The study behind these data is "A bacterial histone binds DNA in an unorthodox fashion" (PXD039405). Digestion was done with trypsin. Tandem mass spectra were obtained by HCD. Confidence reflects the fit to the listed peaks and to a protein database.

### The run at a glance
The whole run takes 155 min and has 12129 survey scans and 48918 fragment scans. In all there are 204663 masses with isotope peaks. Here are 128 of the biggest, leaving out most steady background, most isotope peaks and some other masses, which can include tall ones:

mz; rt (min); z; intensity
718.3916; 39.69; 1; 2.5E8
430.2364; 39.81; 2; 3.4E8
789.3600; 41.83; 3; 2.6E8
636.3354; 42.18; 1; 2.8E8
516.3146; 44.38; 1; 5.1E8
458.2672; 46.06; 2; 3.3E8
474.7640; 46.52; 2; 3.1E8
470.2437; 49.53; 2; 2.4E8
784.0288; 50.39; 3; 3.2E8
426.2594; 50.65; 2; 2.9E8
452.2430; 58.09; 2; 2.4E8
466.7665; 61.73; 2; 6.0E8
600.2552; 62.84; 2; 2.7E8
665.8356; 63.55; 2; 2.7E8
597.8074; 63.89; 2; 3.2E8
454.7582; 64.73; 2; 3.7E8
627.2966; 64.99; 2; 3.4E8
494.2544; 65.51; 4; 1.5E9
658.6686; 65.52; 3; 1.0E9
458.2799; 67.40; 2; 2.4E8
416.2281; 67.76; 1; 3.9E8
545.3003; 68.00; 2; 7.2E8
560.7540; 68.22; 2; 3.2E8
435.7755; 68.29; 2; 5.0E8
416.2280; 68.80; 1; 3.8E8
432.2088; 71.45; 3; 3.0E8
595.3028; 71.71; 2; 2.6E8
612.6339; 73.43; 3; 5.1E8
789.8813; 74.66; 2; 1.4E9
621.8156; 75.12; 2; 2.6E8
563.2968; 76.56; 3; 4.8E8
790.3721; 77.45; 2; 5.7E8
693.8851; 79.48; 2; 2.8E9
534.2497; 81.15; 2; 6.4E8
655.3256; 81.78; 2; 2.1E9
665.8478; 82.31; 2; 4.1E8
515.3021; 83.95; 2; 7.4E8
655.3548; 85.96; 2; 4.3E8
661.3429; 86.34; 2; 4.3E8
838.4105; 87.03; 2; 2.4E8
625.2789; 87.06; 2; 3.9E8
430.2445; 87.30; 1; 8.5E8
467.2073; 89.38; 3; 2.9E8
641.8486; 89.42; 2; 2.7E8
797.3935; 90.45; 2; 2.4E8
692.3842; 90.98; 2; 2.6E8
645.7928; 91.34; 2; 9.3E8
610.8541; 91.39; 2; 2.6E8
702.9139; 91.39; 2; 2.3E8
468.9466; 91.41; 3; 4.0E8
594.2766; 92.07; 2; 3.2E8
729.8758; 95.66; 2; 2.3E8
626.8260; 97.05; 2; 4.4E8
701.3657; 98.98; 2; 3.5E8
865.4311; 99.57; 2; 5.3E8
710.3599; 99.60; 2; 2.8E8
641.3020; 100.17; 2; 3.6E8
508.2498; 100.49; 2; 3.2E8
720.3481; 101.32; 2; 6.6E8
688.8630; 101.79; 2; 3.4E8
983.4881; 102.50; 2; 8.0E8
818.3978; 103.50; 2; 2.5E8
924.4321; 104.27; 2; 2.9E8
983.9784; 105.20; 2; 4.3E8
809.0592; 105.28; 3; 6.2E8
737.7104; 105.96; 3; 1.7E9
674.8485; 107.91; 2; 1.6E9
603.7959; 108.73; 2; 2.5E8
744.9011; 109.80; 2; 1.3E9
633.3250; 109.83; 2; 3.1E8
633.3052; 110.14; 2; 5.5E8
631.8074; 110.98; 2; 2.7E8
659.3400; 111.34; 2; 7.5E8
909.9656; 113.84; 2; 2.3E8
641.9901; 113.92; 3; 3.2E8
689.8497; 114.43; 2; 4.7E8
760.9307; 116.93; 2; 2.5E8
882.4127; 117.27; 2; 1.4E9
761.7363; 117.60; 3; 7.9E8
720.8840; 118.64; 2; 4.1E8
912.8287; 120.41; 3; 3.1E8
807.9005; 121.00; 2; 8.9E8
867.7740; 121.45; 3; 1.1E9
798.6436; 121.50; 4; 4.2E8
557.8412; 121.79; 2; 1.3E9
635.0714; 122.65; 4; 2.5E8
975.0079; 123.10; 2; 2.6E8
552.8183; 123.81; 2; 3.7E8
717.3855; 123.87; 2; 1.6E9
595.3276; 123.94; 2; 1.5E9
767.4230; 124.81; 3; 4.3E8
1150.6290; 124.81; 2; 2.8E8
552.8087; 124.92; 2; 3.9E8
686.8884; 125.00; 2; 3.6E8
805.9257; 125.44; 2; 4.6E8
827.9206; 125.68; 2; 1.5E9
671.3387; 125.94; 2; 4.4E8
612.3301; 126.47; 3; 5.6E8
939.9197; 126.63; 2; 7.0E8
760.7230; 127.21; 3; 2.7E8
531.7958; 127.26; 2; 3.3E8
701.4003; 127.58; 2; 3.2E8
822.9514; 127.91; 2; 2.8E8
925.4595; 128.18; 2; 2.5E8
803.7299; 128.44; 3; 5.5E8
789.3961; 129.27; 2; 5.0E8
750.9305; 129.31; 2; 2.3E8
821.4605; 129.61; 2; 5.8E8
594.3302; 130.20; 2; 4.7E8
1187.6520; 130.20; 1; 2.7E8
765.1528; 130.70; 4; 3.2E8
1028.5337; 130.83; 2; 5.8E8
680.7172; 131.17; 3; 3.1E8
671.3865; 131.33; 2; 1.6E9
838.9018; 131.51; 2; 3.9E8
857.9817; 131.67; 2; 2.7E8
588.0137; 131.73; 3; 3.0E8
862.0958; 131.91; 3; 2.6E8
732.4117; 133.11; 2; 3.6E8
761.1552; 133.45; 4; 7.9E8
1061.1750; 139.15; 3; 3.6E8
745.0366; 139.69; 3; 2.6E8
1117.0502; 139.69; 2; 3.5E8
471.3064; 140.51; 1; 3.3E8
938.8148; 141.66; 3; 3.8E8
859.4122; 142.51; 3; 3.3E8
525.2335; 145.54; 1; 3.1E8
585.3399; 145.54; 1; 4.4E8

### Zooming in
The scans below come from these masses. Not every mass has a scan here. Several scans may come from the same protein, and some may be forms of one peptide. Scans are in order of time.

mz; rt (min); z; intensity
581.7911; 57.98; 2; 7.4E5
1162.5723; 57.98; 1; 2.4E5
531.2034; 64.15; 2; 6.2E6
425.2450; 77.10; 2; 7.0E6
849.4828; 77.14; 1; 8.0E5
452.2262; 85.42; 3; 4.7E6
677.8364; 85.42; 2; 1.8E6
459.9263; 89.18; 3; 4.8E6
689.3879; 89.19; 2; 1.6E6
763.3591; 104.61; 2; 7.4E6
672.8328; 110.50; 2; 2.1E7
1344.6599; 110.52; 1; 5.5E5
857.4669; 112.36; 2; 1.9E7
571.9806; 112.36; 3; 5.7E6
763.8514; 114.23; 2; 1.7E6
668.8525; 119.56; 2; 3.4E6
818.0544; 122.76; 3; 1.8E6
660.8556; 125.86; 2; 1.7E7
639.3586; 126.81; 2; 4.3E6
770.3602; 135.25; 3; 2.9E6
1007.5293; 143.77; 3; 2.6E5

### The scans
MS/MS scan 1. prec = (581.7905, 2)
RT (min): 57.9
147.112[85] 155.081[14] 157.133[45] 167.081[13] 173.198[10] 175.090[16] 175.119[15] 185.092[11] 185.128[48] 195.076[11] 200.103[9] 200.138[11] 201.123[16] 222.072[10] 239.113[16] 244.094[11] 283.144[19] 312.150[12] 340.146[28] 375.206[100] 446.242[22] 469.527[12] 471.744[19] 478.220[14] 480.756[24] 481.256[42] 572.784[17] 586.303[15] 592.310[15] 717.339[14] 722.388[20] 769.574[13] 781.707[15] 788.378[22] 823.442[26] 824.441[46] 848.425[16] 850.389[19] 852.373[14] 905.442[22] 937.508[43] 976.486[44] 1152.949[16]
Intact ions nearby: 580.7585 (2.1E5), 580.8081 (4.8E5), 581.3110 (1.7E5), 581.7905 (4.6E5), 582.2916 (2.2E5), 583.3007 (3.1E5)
Marked peaks: y1 +K 147.112, y3 +PM 375.206, y4 +A 446.242, y6 +YL 722.388, y7 +T 823.442, y8(2+) +H 480.756, b3 +AMH 340.146, b6 +TYL 717.339, b7 +A 788.378, y8-H2O(2+) 471.744, a2 175.090, a3 312.150, precursor-H2O(2+) 572.784, int. LA-CO 157.133, int. LA 185.128, int. HT 239.113
Candidate: AMHTYLAPMK
Estimated confidence: 99%
Competing matches: nothing close
From: uroporphyrinogen decarboxylase (hemE, Q6MHT6)

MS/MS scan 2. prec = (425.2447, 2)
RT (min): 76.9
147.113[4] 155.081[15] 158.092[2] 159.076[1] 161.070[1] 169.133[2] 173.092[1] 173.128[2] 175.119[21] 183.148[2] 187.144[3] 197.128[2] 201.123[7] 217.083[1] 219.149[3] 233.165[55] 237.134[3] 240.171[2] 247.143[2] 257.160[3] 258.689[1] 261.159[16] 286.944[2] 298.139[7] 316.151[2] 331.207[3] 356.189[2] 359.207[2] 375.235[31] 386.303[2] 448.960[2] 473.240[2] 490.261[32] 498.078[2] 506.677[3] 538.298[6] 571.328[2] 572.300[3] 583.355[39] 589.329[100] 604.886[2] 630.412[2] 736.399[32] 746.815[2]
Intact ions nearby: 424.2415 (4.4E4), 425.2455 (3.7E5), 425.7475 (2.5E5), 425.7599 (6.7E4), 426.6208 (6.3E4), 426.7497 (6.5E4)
Marked peaks: y1 +R 175.119, y3 +TV 375.235, y4 +D 490.261, y5 +V 589.329, y6 +F 736.399, b2 +LF 261.159, y1-NH3 158.092, y2-NH3 257.160, y5-NH3 572.300, a2 233.165, int. TV-CO 173.128, int. TV 201.123, int. DT 217.083, int. FV-CO 219.149, int. FV 247.143, int. VDT-H2O 298.139, int. VDT 316.151
Candidate: LFVDTVR
Estimated confidence: 99%
Competing matches: nothing close
From: uroporphyrinogen decarboxylase (hemE, Q6MHT6)

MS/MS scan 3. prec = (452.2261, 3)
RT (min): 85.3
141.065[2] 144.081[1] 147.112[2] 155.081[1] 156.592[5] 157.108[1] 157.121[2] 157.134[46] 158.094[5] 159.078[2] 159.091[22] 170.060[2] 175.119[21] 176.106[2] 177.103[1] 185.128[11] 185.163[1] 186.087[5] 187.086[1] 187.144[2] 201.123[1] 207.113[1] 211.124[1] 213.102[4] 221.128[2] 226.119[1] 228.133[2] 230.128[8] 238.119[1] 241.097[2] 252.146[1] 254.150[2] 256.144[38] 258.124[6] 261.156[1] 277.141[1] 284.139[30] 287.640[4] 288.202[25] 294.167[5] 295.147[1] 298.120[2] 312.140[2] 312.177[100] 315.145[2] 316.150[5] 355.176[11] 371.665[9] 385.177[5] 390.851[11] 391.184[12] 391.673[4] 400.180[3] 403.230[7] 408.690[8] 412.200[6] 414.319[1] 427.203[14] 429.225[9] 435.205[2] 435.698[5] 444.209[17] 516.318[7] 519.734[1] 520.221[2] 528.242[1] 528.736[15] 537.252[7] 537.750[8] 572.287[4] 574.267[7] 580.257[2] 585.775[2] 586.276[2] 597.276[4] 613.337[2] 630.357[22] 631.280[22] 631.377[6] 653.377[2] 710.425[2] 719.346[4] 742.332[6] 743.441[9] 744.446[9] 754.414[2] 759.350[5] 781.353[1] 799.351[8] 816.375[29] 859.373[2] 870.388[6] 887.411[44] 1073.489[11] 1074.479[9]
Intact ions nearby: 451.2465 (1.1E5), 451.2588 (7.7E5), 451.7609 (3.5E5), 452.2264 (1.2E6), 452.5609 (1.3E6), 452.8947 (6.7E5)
Marked peaks: y1 +R 175.119, y2 +H 312.177, y2(2+) 156.592, y3 +D 427.203, y4 +F 574.267, y4(2+) 287.640, y5(2+) +G 316.150, y6 +Q 759.350, y7 +G 816.375, y7(2+) 408.690, y8 +A 887.411, y8(2+) 444.209, y9 +W 1073.489, y9(2+) 537.252, y10(2+) +P 585.775, y10(3+) 390.851, b2 +AL 185.128, y1-H2O 157.108, y1-NH3 158.094, y2-H2O 294.167, y6-NH3 742.332, y6-NH3(2+) 371.665, y7-NH3 799.351, y7-NH3(2+) 400.180, y8-NH3 870.388, y8-H2O(2+) 435.205, y8-NH3(2+) 435.698, y9-H2O(2+) 528.242, y9-NH3(2+) 528.736, a2 157.134, int. GQ 186.087, int. WA-CO 230.128, int. PW-CO 256.144, int. WA 258.124, int. PW 284.139, int. WAG 315.145, int. PWA 355.176, int. PWAG 412.200, int. PWAGQG 597.276, W immonium 159.091, y10(3+) 13C 391.184, y9(2+) 13C 537.750, y10(2+) 13C 586.276
Candidate: ALPWAGQGFDHR
Estimated confidence: 99%
Competing matches: nothing close
From: uroporphyrinogen decarboxylase (hemE, Q6MHT6)

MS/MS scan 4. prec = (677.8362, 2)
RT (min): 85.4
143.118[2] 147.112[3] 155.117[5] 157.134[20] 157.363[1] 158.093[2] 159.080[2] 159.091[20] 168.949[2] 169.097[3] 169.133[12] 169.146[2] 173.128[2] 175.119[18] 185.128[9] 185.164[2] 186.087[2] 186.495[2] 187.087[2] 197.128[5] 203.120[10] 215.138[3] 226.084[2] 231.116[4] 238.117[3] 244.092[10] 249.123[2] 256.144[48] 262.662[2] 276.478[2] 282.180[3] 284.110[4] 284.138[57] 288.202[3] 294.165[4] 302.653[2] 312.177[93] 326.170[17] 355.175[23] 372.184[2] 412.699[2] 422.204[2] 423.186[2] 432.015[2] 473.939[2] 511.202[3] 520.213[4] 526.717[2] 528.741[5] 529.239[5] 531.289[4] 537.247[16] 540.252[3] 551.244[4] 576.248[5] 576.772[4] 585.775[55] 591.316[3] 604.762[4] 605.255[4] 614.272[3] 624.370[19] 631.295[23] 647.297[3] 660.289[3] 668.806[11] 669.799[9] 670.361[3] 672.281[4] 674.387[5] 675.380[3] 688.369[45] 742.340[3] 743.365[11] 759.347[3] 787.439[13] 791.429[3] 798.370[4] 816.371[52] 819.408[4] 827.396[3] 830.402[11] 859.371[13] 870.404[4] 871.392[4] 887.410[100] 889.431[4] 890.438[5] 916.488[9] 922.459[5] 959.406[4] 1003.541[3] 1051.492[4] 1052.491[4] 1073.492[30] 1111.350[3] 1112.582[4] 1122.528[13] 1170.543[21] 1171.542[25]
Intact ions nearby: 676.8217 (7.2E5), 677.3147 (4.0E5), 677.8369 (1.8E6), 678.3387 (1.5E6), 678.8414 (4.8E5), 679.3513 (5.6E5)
The same neutral mass as scan 3, at another charge and at about the same time. Shared peaks include scan 3's y1, y2, y6, y7, y8, y9, y9(2+) and y10(2+).
Marked peaks: y1 +R 175.119, y2 +H 312.177, y5 +GFD 631.295, y6 +Q 759.347, y7 +G 816.371, y8 +A 887.410, y9 +W 1073.492, y9(2+) 537.247, y10 +P 1170.543, y10(2+) 585.775, b2 +AL 185.128, b3 +P 282.180, y1-NH3 158.093, y2-H2O 294.165, y5-NH3 614.272, y7-H2O 798.370, y9-NH3(2+) 528.741, y10-H2O(2+) 576.772, a2 157.134, int. GQ 186.087, int. PW-CO 256.144, int. PW 284.138, int. PWA 355.175, int. PWAGQ 540.252, W immonium 159.091, y9-NH3(2+) 13C 529.239, y10 13C 1171.542
Candidate: ALPWAGQGFDHR
Estimated confidence: 99%
Competing matches: nothing close
From: uroporphyrinogen decarboxylase (hemE, Q6MHT6)

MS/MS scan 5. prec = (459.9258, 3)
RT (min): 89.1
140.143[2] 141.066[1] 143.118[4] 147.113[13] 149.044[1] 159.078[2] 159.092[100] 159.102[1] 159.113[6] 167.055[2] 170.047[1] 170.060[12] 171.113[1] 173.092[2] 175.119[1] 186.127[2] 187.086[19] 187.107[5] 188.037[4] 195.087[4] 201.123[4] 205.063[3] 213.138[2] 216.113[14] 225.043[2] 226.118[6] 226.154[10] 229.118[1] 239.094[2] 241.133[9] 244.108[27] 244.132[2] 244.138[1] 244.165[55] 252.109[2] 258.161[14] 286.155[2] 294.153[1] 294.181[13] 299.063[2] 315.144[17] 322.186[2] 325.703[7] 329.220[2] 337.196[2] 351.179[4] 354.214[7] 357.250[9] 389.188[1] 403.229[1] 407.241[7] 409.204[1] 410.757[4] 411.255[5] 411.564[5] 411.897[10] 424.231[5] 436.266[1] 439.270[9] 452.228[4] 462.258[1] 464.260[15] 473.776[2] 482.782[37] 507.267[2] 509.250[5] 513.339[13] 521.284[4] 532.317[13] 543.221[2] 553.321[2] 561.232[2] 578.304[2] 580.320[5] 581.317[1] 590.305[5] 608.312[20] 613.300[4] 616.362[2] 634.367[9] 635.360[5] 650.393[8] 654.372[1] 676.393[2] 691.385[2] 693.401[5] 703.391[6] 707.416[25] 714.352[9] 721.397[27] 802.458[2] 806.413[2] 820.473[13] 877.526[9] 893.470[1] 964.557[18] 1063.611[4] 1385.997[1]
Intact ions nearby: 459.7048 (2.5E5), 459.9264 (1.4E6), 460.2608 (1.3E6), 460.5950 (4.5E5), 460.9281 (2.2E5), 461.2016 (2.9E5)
Marked peaks: y1 +K 147.113, y2 +P 244.165, y3 +L 357.250, y5 +GV 513.339, y6 +H 650.393, y6(2+) 325.703, y7 +G 707.416, y7(2+) 354.214, y8(2+) +L 410.757, y9 +G 877.526, y9(2+) 439.270, y10 +S 964.557, y10(2+) 482.782, y11(2+) +V 532.317, b3 +AGW 315.144, y2-H2O 226.154, y10-H2O(2+) 473.776, int. GL-CO 143.118, int. VS-CO 159.113, int. GL 171.113, int. VS 187.107, int. GH 195.087, int. GW-CO 216.113, int. GW 244.108, int. GHG 252.109, int. WV-CO 258.161, int. WV 286.155, int. GHGV 351.179, int. HGVL 407.241, W immonium 159.092
Candidate: AGWVSGLGHGVLPK
Estimated confidence: 99%
Competing matches: nothing close
From: uroporphyrinogen decarboxylase (hemE, Q6MHT6)

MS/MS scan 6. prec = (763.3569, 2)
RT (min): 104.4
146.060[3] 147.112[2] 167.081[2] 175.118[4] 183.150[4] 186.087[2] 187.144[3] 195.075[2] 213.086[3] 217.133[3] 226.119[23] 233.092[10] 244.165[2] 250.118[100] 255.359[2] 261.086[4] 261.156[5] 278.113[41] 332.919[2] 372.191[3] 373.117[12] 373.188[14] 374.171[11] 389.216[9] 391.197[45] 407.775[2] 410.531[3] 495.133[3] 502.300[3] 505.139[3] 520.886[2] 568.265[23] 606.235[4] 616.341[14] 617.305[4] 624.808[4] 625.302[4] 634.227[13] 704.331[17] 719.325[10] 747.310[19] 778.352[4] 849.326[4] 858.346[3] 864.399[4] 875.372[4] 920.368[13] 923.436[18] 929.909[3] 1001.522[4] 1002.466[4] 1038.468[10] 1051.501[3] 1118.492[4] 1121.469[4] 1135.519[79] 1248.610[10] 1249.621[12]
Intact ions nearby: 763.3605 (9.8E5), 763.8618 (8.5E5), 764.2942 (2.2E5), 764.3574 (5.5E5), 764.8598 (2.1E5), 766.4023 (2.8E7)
Marked peaks: y1 +K 147.112, y2 +N 261.156, y3 +Q 389.216, y4 +I 502.300, y5 +N 616.341, y7 +C[+57.0215]F 923.436, y8 +D 1038.468, y9 +P 1135.519, y9(2+) 568.265, y10 +L 1248.610, y10(2+) 624.808, b2 +NY 278.113, b3 +L 391.197, y3-NH3 372.191, y9-NH3 1118.492, b2-NH3 261.086, b3-H2O 373.188, b3-NH3 374.171, a2 250.118, int. PD 213.086, int. PDC[+57.0215] 373.117, int. PDC[+57.0215]FN 634.227, int. PDC[+57.0215]FNI 747.310, y10 13C 1249.621
Candidate: NYLPDC[+57.0215]FNIQNK
Estimated confidence: 99%
Competing matches: nothing close
From: uroporphyrinogen decarboxylase (hemE, Q6MHT6)

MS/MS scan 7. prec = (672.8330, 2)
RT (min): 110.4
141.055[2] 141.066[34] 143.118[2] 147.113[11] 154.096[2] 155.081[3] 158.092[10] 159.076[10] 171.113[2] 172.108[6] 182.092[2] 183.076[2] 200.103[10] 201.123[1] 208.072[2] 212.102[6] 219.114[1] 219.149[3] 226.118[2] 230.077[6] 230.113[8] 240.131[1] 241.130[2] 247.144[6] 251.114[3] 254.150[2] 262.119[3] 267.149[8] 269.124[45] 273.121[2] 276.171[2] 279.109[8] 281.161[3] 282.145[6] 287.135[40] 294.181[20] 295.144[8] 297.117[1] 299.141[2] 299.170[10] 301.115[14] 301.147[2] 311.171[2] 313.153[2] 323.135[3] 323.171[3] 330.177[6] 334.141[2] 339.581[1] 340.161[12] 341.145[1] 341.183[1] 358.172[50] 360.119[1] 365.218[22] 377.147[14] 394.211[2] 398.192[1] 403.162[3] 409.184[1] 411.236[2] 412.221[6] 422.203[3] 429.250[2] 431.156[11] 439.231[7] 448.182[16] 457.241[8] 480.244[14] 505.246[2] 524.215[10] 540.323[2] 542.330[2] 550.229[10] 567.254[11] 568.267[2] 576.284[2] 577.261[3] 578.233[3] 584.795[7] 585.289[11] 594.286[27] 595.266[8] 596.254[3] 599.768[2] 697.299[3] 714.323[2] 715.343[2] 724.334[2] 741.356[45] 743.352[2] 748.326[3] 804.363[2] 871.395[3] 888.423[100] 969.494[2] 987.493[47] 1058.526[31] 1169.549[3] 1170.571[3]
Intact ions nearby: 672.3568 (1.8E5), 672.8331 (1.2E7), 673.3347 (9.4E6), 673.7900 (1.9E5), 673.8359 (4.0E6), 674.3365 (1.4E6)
Marked peaks: y1 +K 147.113, y2 +F 294.181, y3 +A 365.218, y4 +D 480.244, y5 +N 594.286, y6 +F 741.356, y7 +F 888.423, y8 +V 987.493, y9 +A 1058.526, b2 +GT 159.076, b3 +Q 287.135, b4 +A 358.172, b5 +V 457.241, y2-H2O 276.171, y5-NH3 577.261, y6-NH3 724.334, y7-NH3 871.395, y10-H2O(2+) 584.795, y10-NH3(2+) 585.289, b2-H2O 141.066, b3-H2O 269.124, b4-H2O 340.161, b4-NH3 341.145, b5-H2O 439.231, a4 330.177, int. AV-CO 143.118, int. AV 171.113, int. QA-CO 172.108, int. QA 200.103, int. TQ-H2O 212.102, int. AF 219.114, int. VF-CO 219.149, int. ND 230.077, int. TQ 230.113, int. VF 247.144, int. FN 262.119, int. FF-CO 267.149, int. FF 295.144, int. QAV 299.170, int. NDA 301.115, int. DAF 334.141, int. FND 377.147, int. VFF 394.211, int. FFN 409.184, int. FNDA 448.182, int. FFND 524.215
Candidate: GTQAVFFNDAFK
Estimated confidence: 99%
Competing matches: nothing close
From: uroporphyrinogen decarboxylase (hemE, Q6MHT6)

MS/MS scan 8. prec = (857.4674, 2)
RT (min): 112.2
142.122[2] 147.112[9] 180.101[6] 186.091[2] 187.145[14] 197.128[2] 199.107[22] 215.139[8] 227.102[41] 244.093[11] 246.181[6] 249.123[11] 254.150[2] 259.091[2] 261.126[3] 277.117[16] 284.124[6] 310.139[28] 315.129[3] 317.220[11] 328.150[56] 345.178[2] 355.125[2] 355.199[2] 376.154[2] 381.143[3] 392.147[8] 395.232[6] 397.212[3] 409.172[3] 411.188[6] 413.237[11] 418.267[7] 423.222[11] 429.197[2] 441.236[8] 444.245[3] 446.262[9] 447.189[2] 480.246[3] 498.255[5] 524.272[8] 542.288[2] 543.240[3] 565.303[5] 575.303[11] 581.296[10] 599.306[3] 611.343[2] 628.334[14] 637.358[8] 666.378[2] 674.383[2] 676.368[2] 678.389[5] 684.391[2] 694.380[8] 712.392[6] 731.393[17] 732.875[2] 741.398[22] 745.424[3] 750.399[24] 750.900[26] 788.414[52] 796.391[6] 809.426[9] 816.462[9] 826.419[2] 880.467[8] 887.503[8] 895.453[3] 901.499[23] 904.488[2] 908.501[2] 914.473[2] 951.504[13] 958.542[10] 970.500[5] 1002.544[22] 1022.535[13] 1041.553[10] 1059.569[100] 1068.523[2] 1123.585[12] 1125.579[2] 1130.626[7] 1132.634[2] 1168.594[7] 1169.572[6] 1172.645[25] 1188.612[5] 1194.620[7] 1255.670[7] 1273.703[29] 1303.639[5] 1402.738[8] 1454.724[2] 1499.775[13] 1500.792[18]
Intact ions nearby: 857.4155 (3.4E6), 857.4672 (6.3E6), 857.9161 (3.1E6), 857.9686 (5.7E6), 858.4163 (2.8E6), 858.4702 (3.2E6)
Marked peaks: y1 +K 147.112, y2 +V 246.181, y3 +A 317.220, y4 +E 446.262, y5 +E 575.303, y6 +V 674.383, y7 +G 731.393, y8 +G 788.414, y9 +L 901.499, y10 +T 1002.544, y11 +G 1059.569, y12 +I 1172.645, y13 +T 1273.703, y13(2+) 637.358, y14 +E 1402.738, y15 +P 1499.775, y15(2+) 750.399, b2 +LT 215.139, b4 +PE 441.236, b5 +T 542.288, b7 +IG 712.392, y11-H2O 1041.553, y13-H2O 1255.670, y15-H2O(2+) 741.398, b2-H2O 197.128, b4-H2O 423.222, b5-H2O 524.272, b7-H2O 694.380, b9-H2O 908.501, b11-H2O 1022.535, a2 187.145, a4 413.237, a7 684.391, int. TP 199.107, int. PE 227.102, int. EE 259.091, int. TPE-H2O 310.139, int. TPE 328.150, int. TPET 429.197, int. PETIG 498.255, int. PETIGT 599.306, y15(2+) 13C 750.900
Candidate: LTPETIGTLGGVEEAVK
Estimated confidence: 99%
Competing matches: nothing close
From: uroporphyrinogen decarboxylase (hemE, Q6MHT6)
Looks chimeric with: FEDQATAAAMLM[+15.9949]TGIK/2 at m/z 857.42, with b2 277.117, b3 392.147, y4 418.267, y5 565.303, y6 678.389, y7 809.426, y8 880.467, y9 951.504, y11 1123.585, y12 1194.620

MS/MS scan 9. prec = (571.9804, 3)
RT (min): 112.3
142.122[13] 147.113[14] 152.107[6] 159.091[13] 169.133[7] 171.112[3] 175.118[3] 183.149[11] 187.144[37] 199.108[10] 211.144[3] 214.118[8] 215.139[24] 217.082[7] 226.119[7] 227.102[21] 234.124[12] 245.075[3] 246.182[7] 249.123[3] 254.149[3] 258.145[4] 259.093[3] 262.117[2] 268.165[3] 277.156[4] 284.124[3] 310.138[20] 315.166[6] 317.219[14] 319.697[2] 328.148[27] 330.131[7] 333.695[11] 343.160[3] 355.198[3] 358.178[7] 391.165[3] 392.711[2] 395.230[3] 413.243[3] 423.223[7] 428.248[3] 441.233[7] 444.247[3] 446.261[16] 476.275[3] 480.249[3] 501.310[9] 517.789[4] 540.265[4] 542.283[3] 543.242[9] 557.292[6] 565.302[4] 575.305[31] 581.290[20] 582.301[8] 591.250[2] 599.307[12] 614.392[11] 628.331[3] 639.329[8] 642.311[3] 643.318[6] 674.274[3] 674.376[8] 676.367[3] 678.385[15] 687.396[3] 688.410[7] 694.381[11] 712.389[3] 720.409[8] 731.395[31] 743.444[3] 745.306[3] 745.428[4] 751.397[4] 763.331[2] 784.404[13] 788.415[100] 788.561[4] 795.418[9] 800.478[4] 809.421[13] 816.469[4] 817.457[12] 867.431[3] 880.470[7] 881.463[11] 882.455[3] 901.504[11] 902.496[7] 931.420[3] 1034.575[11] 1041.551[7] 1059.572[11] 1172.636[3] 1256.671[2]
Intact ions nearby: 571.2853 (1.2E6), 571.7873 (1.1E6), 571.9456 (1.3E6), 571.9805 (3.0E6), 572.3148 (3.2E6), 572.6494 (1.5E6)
The same neutral mass as scan 8, in a different charge state and at about the same time. Recurring here: scan 8's y3, y4, y5, y6, y7, y8, y9 and y11.
Marked peaks: y1 +K 147.113, y2 +V 246.182, y3 +A 317.219, y4 +E 446.261, y5 +E 575.305, y6 +V 674.376, y7 +G 731.395, y8 +G 788.415, y9 +L 901.504, y11 +GT 1059.572, b2 +LT 215.139, b4 +PE 441.233, b5 +T 542.283, b7 +IG 712.389, y4-H2O 428.248, y5-H2O 557.292, y11-H2O 1041.551, y13-NH3 1256.671, b4-H2O 423.223, b7-H2O 694.381, b8-H2O 795.418, a2 187.144, a4 413.243, int. IG 171.112, int. TP 199.108, int. GGV 214.118, int. PE 227.102, int. EE 259.093, int. TPE-H2O 310.138, int. TPE 328.148, int. EEA 330.131, int. GGVE 343.160, int. PETIGT 599.307
Candidate: LTPETIGTLGGVEEAVK
Estimated confidence: 99%
Competing matches: nothing close
From: uroporphyrinogen decarboxylase (hemE, Q6MHT6)
Looks chimeric with: FEDQATAAAMLM[+15.9949]TGIK/3 at m/z 571.94, with y5 565.302, y6 678.385, b7 763.331, y8 880.470

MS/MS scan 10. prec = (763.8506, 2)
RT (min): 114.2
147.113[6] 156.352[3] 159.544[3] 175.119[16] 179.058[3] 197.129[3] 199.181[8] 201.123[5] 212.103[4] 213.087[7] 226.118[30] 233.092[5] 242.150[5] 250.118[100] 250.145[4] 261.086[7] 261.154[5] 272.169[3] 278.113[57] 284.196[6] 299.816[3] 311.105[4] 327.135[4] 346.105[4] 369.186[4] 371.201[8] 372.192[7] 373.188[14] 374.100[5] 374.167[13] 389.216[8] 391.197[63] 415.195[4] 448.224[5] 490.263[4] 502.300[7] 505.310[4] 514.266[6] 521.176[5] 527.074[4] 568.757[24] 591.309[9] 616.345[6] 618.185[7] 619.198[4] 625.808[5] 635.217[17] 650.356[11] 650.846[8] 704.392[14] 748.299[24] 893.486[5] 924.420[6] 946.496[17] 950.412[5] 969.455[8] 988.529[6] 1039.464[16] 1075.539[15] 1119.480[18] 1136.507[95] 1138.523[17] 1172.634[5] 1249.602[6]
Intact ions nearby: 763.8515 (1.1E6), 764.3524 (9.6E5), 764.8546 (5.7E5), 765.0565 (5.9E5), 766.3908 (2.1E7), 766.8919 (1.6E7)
Relative to scan 6, the neutral mass is about 0.99 Da heavier. The peaks in common include scan 6's b2, b3, y1, y2, y3 and y4. Shifted by that mass, divided by the ion's charge: that scan's y7 to 924.420, y8 to 1039.464, y9 to 1136.507, y9(2+) to 568.757, y10 to 1249.602.
Marked peaks: y1 +K 147.113, y2 +N 261.154, y3 +Q 389.216, y4 +I 502.300, y7 +C[+57.0215]FN[+0.9840] 924.420, y8 +D 1039.464, y9 +P 1136.507, y9(2+) 568.757, y10 +L 1249.602, b2 +NY 278.113, b3 +L 391.197, y3-NH3 372.192, y9-NH3 1119.480, b2-NH3 261.086, b3-H2O 373.188, b3-NH3 374.167, a2 250.118, int. PD 213.087, int. IQ 242.150, int. PDC[+57.0215]FN[+0.9840] 635.217, int. PDC[+57.0215]FN[+0.9840]I 748.299
Candidate: NYLPDC[+57.0215]FN[+0.9840]IQNK
Estimated confidence: 70%
Competing matches: nothing close
From: uroporphyrinogen decarboxylase (hemE, Q6MHT6), if the peptide is right

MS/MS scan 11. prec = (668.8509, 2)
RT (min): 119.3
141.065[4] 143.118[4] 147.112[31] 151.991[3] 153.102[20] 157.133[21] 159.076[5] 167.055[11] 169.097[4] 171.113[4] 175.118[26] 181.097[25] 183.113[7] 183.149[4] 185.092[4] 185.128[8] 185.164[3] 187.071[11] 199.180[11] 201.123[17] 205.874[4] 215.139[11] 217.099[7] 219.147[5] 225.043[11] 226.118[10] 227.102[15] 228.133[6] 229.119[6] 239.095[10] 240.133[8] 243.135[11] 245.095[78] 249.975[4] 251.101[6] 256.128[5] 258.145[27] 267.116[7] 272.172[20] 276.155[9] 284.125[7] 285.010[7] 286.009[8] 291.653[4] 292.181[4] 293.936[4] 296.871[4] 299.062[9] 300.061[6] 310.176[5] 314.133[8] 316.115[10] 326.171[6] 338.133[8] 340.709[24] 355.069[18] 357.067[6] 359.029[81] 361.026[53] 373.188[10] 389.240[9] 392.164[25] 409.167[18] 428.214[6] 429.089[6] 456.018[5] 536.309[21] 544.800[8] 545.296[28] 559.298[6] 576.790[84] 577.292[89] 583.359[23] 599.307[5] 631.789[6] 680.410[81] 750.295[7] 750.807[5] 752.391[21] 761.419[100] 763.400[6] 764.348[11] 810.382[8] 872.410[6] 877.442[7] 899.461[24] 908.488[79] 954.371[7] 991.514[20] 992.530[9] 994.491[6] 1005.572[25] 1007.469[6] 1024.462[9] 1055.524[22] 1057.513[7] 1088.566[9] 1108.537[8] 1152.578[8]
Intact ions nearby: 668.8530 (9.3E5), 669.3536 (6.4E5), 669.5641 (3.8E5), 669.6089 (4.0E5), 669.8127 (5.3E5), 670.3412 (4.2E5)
Marked peaks: y1 +K 147.112, y2 +E 276.155, y3 +L 389.240, y4 +F 536.309, y6 +PQ 761.419, y7 +F 908.488, y8 +M[+15.9949] 1055.524, y9 +P 1152.578, y9(2+) 576.790, b2 +LA 185.128, y2-H2O 258.145, a2 157.133, int. FPQ 373.188, int. PM[+15.9949]F 392.164, int. PM[+15.9949]FPQF 764.348, y9(2+) 13C 577.292
Candidate: LAPM[+15.9949]FPQFLEK
Estimated confidence: 99%
Competing matches: nothing close
From: uroporphyrinogen decarboxylase (hemE, Q6MHT6)

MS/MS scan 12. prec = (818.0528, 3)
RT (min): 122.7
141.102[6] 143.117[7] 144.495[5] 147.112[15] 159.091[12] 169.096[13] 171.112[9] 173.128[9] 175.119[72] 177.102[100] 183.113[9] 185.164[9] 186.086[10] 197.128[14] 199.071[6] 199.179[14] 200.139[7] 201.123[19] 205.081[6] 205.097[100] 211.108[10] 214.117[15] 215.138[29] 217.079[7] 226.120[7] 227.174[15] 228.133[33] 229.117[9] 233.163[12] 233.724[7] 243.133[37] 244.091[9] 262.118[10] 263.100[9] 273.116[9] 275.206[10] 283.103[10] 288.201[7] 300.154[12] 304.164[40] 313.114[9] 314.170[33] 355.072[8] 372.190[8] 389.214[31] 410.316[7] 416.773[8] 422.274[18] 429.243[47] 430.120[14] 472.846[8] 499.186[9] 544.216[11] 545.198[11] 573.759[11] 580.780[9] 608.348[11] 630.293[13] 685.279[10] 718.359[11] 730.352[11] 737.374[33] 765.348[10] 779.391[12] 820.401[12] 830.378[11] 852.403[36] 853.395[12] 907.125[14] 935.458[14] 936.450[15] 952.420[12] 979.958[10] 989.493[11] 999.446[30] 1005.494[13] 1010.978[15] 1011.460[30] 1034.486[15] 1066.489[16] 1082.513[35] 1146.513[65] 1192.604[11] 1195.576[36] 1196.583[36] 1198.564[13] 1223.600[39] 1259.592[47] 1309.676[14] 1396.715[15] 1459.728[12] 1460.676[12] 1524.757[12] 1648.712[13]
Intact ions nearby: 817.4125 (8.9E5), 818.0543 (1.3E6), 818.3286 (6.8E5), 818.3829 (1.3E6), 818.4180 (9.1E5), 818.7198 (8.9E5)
Marked peaks: y1 +K 147.112, y2 +K 275.206, y3 +F 422.274, y5 +AD 608.348, y6 +E 737.374, y7 +D 852.403, y8 +M[+15.9949] 999.446, y9 +F 1146.513, y9(2+) 573.759, y10 +L 1259.592, y10(2+) 630.293, y12 +SL 1459.728, y12(2+) 730.352, y17(2+) 1010.978, b2 +GF 205.097, b3 +V 304.164, y9-CH4SO 1082.513, y18-NH3(2+) 1066.489, a2 177.102
Candidate: GFVQGNFDQSLLFM[+15.9949]DEADFKK
Estimated confidence: 98%
Competing matches: nothing close
From: uroporphyrinogen decarboxylase (hemE, Q6MHT6)

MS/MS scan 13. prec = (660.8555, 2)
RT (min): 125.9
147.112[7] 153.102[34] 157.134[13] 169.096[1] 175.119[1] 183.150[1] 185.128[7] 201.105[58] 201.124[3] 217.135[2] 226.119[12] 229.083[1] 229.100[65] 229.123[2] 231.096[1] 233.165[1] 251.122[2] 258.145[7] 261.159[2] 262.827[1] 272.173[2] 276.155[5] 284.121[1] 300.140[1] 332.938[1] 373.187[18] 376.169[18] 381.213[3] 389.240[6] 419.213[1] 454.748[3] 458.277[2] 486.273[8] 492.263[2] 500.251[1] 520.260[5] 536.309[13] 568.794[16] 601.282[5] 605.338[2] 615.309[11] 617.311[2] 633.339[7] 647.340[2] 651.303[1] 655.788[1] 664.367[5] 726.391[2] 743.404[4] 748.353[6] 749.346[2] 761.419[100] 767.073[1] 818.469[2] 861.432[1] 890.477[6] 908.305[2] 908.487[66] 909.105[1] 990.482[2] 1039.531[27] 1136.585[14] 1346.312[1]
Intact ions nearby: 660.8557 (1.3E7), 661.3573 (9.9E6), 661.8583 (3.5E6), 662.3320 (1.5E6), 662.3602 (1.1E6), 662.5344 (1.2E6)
Relative to scan 11, this peptide measures about 15.99 Da lighter. The peaks in common include that scan's b2, y1, y2, y3, y4, y6 and y7. Shifted by that mass, divided by the ion's charge: scan 11's y8 to 1039.531, y9 to 1136.585, y9(2+) to 568.794.
Marked peaks: y1 +K 147.112, y2 +E 276.155, y3 +L 389.240, y4 +F 536.309, y5 +Q 664.367, y6 +P 761.419, y6(2+) 381.213, y7 +F 908.487, y7(2+) 454.748, y8 +M 1039.531, y9 +P 1136.585, y9(2+) 568.794, b2 +LA 185.128, y2-H2O 258.145, y5-NH3 647.340, y6-H2O 743.404, y7-H2O 890.477, a2 157.134, int. AP 169.096, int. PM-CO 201.105, int. PQ 226.119, int. PM 229.100, int. FL-CO 233.165, int. FL 261.159, int. APM 300.140, int. FPQ 373.187, int. PMF 376.169, int. PQFL 486.273, int. PMFPQ 601.282, int. PQFLE 615.309, int. PMFPQF 748.353
Candidate: LAPMFPQFLEK
Estimated confidence: 99%
Competing matches: nothing close
From: uroporphyrinogen decarboxylase (hemE, Q6MHT6)

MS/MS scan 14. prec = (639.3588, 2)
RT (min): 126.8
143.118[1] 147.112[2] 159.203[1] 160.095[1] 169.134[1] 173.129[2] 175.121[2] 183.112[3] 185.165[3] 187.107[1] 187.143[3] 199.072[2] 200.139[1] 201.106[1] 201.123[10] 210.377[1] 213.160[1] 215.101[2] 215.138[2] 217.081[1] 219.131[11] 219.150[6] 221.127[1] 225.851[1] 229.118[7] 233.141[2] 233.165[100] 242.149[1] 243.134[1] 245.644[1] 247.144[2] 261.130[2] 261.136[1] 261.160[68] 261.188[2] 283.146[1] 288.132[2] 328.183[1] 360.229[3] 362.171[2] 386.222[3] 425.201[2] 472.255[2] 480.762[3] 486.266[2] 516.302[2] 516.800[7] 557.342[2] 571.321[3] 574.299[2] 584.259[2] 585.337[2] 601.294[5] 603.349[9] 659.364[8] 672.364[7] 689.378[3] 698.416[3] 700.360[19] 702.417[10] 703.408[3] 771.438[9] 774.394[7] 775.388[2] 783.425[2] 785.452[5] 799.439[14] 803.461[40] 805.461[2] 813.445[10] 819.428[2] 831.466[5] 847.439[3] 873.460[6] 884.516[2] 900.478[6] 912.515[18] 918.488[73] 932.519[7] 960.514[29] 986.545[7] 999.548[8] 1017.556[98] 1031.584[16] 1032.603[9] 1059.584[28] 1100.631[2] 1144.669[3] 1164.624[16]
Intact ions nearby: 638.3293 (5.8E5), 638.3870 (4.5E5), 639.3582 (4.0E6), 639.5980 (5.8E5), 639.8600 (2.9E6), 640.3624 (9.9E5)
Against scan 2, the neutral mass is about 428.23 Da heavier. Recurring here: scan 2's b2. Shifted by that mass: scan 2's y1 to 603.349 (y5 here), y3 to 803.461 (y7 here), y4 to 918.488 (y8 here), y5 to 1017.556 (y9 here), y6 to 1164.624 (y10 here).
Marked peaks: y2 +LS 219.131, y5 +REV 603.349, y6 +V 702.417, y7 +T 803.461, y8 +D 918.488, y9 +V 1017.556, y10 +F 1164.624, b2 +LF 261.160, b3 +V 360.229, b7 831.466, b8 +E 960.514, b8(2+) 480.762, b9 +V 1059.584, y2-H2O 201.123, y5-H2O 585.337, y7-H2O 785.452, y8-H2O 900.478, y9-H2O 999.548, y10-NH3(2+) 574.299, a2 233.165, a8 932.519, a9 1031.584, int. VL-CO 185.165, int. VD-CO 187.107, int. DT-H2O 199.072, int. VL 213.160, int. VD 215.101, int. DT 217.081, int. FV-CO 219.150, int. EV 229.118, int. FV 247.144, int. FVD 362.171, int. TVRE 486.266
Candidate: LFVDTVREVLS
Estimated confidence: 99%
Competing matches: nothing close
From: uroporphyrinogen decarboxylase (hemE, Q6MHT6)

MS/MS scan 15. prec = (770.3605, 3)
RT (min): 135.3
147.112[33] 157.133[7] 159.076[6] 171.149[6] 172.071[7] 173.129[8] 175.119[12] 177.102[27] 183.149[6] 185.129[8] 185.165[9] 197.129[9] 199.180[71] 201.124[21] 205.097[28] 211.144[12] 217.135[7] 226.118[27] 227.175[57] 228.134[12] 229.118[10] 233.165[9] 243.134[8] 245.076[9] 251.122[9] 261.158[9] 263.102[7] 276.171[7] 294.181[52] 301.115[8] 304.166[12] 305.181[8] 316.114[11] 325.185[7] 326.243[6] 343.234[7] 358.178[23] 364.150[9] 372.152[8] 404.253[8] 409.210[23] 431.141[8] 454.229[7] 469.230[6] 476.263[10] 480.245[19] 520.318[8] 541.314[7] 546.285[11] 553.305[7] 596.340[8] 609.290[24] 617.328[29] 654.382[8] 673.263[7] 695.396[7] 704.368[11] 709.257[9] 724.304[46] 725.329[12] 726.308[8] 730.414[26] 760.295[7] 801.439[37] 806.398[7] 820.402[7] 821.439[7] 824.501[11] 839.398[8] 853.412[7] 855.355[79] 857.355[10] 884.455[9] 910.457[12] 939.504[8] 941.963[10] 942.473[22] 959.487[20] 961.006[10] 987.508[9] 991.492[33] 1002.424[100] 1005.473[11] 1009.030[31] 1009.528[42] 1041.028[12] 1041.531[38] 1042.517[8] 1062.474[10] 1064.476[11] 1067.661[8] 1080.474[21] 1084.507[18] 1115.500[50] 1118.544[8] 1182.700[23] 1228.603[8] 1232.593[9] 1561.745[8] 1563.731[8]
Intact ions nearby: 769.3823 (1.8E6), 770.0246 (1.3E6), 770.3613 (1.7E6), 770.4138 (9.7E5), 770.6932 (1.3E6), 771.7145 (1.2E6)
Marked peaks: y1 +K 147.112, y2 +F 294.181, y3 +D 409.210, y4 +A 480.245, y5 +E 609.290, y7 +MD 855.355, y8 +F 1002.424, y9 +L 1115.500, b2 +GF 205.097, b3 +V 304.166, b10 1080.474, a2 177.102, a3 276.171, int. DEA 316.114, int. DEAD 431.141
Candidate: GFVQGNFDQSLLFMDEADFK picked at isotope +1
Estimated confidence: 99%
Competing matches: nothing close
From: uroporphyrinogen decarboxylase (hemE, Q6MHT6)

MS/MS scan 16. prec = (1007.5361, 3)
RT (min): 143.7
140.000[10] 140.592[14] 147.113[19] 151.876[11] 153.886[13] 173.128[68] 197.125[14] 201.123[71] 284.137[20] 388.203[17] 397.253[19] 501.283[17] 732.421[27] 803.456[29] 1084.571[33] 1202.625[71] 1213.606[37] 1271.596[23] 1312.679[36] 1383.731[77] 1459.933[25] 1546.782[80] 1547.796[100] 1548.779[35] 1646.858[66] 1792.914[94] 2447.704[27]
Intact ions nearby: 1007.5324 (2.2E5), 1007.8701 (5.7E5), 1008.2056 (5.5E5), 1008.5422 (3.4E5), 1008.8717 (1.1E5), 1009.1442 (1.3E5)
Marked peaks: y1 +K 147.113, y7 732.421, y8 +A 803.456, y11 +GSH 1084.571, y12 +E 1213.606, y13 +V 1312.679, y14 +A 1383.731, y15 +Y 1546.782, y17 +FV 1792.914, y23(2+) 1202.625, b2 +SL 201.123, a2 173.128, int. PW 284.137, y15 13C 1547.796
Candidate: SLIGFVGGPWTLFVYAVEGSHAGSLIQSK
Estimated confidence: 90%
Competing matches: nothing close
From: uroporphyrinogen decarboxylase (hemE, Q6MHT6)

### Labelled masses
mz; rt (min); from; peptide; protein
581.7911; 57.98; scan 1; AMHTYLAPMK; hemE
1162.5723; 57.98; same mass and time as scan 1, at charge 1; AMHTYLAPMK; hemE
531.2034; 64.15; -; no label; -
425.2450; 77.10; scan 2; LFVDTVR; hemE
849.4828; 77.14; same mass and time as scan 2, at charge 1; LFVDTVR; hemE
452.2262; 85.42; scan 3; ALPWAGQGFDHR; hemE
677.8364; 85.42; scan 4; ALPWAGQGFDHR; hemE
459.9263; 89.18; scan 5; AGWVSGLGHGVLPK; hemE
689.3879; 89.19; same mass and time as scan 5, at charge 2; AGWVSGLGHGVLPK; hemE
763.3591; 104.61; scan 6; NYLPDC[+57.0215]FNIQNK; hemE
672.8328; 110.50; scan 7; GTQAVFFNDAFK; hemE
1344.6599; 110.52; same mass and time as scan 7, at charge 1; GTQAVFFNDAFK; hemE
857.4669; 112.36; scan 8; LTPETIGTLGGVEEAVK; hemE
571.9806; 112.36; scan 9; LTPETIGTLGGVEEAVK; hemE
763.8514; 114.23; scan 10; NYLPDC[+57.0215]FN[+0.9840]IQNK (uncertain); hemE, if the peptide is right
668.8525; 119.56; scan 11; LAPM[+15.9949]FPQFLEK; hemE
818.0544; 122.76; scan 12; GFVQGNFDQSLLFM[+15.9949]DEADFKK; hemE
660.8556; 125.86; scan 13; LAPMFPQFLEK; hemE
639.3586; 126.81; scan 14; LFVDTVREVLS; hemE
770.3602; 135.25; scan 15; GFVQGNFDQSLLFMDEADFK picked at isotope +1; hemE
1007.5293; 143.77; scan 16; SLIGFVGGPWTLFVYAVEGSHAGSLIQSK; hemE

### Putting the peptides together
- Scans 1, 2, 3, 4, 5, 6, 7, 8, 9, 11, 12, 13, 14, 15 and 16: 12 peptides of uroporphyrinogen decarboxylase (hemE, Q6MHT6). These scans cover residues 97-113, 134-162, 164-174, 234-300, 308-321 and 329-339 of its 339 residues. Scan 10 may belong here too.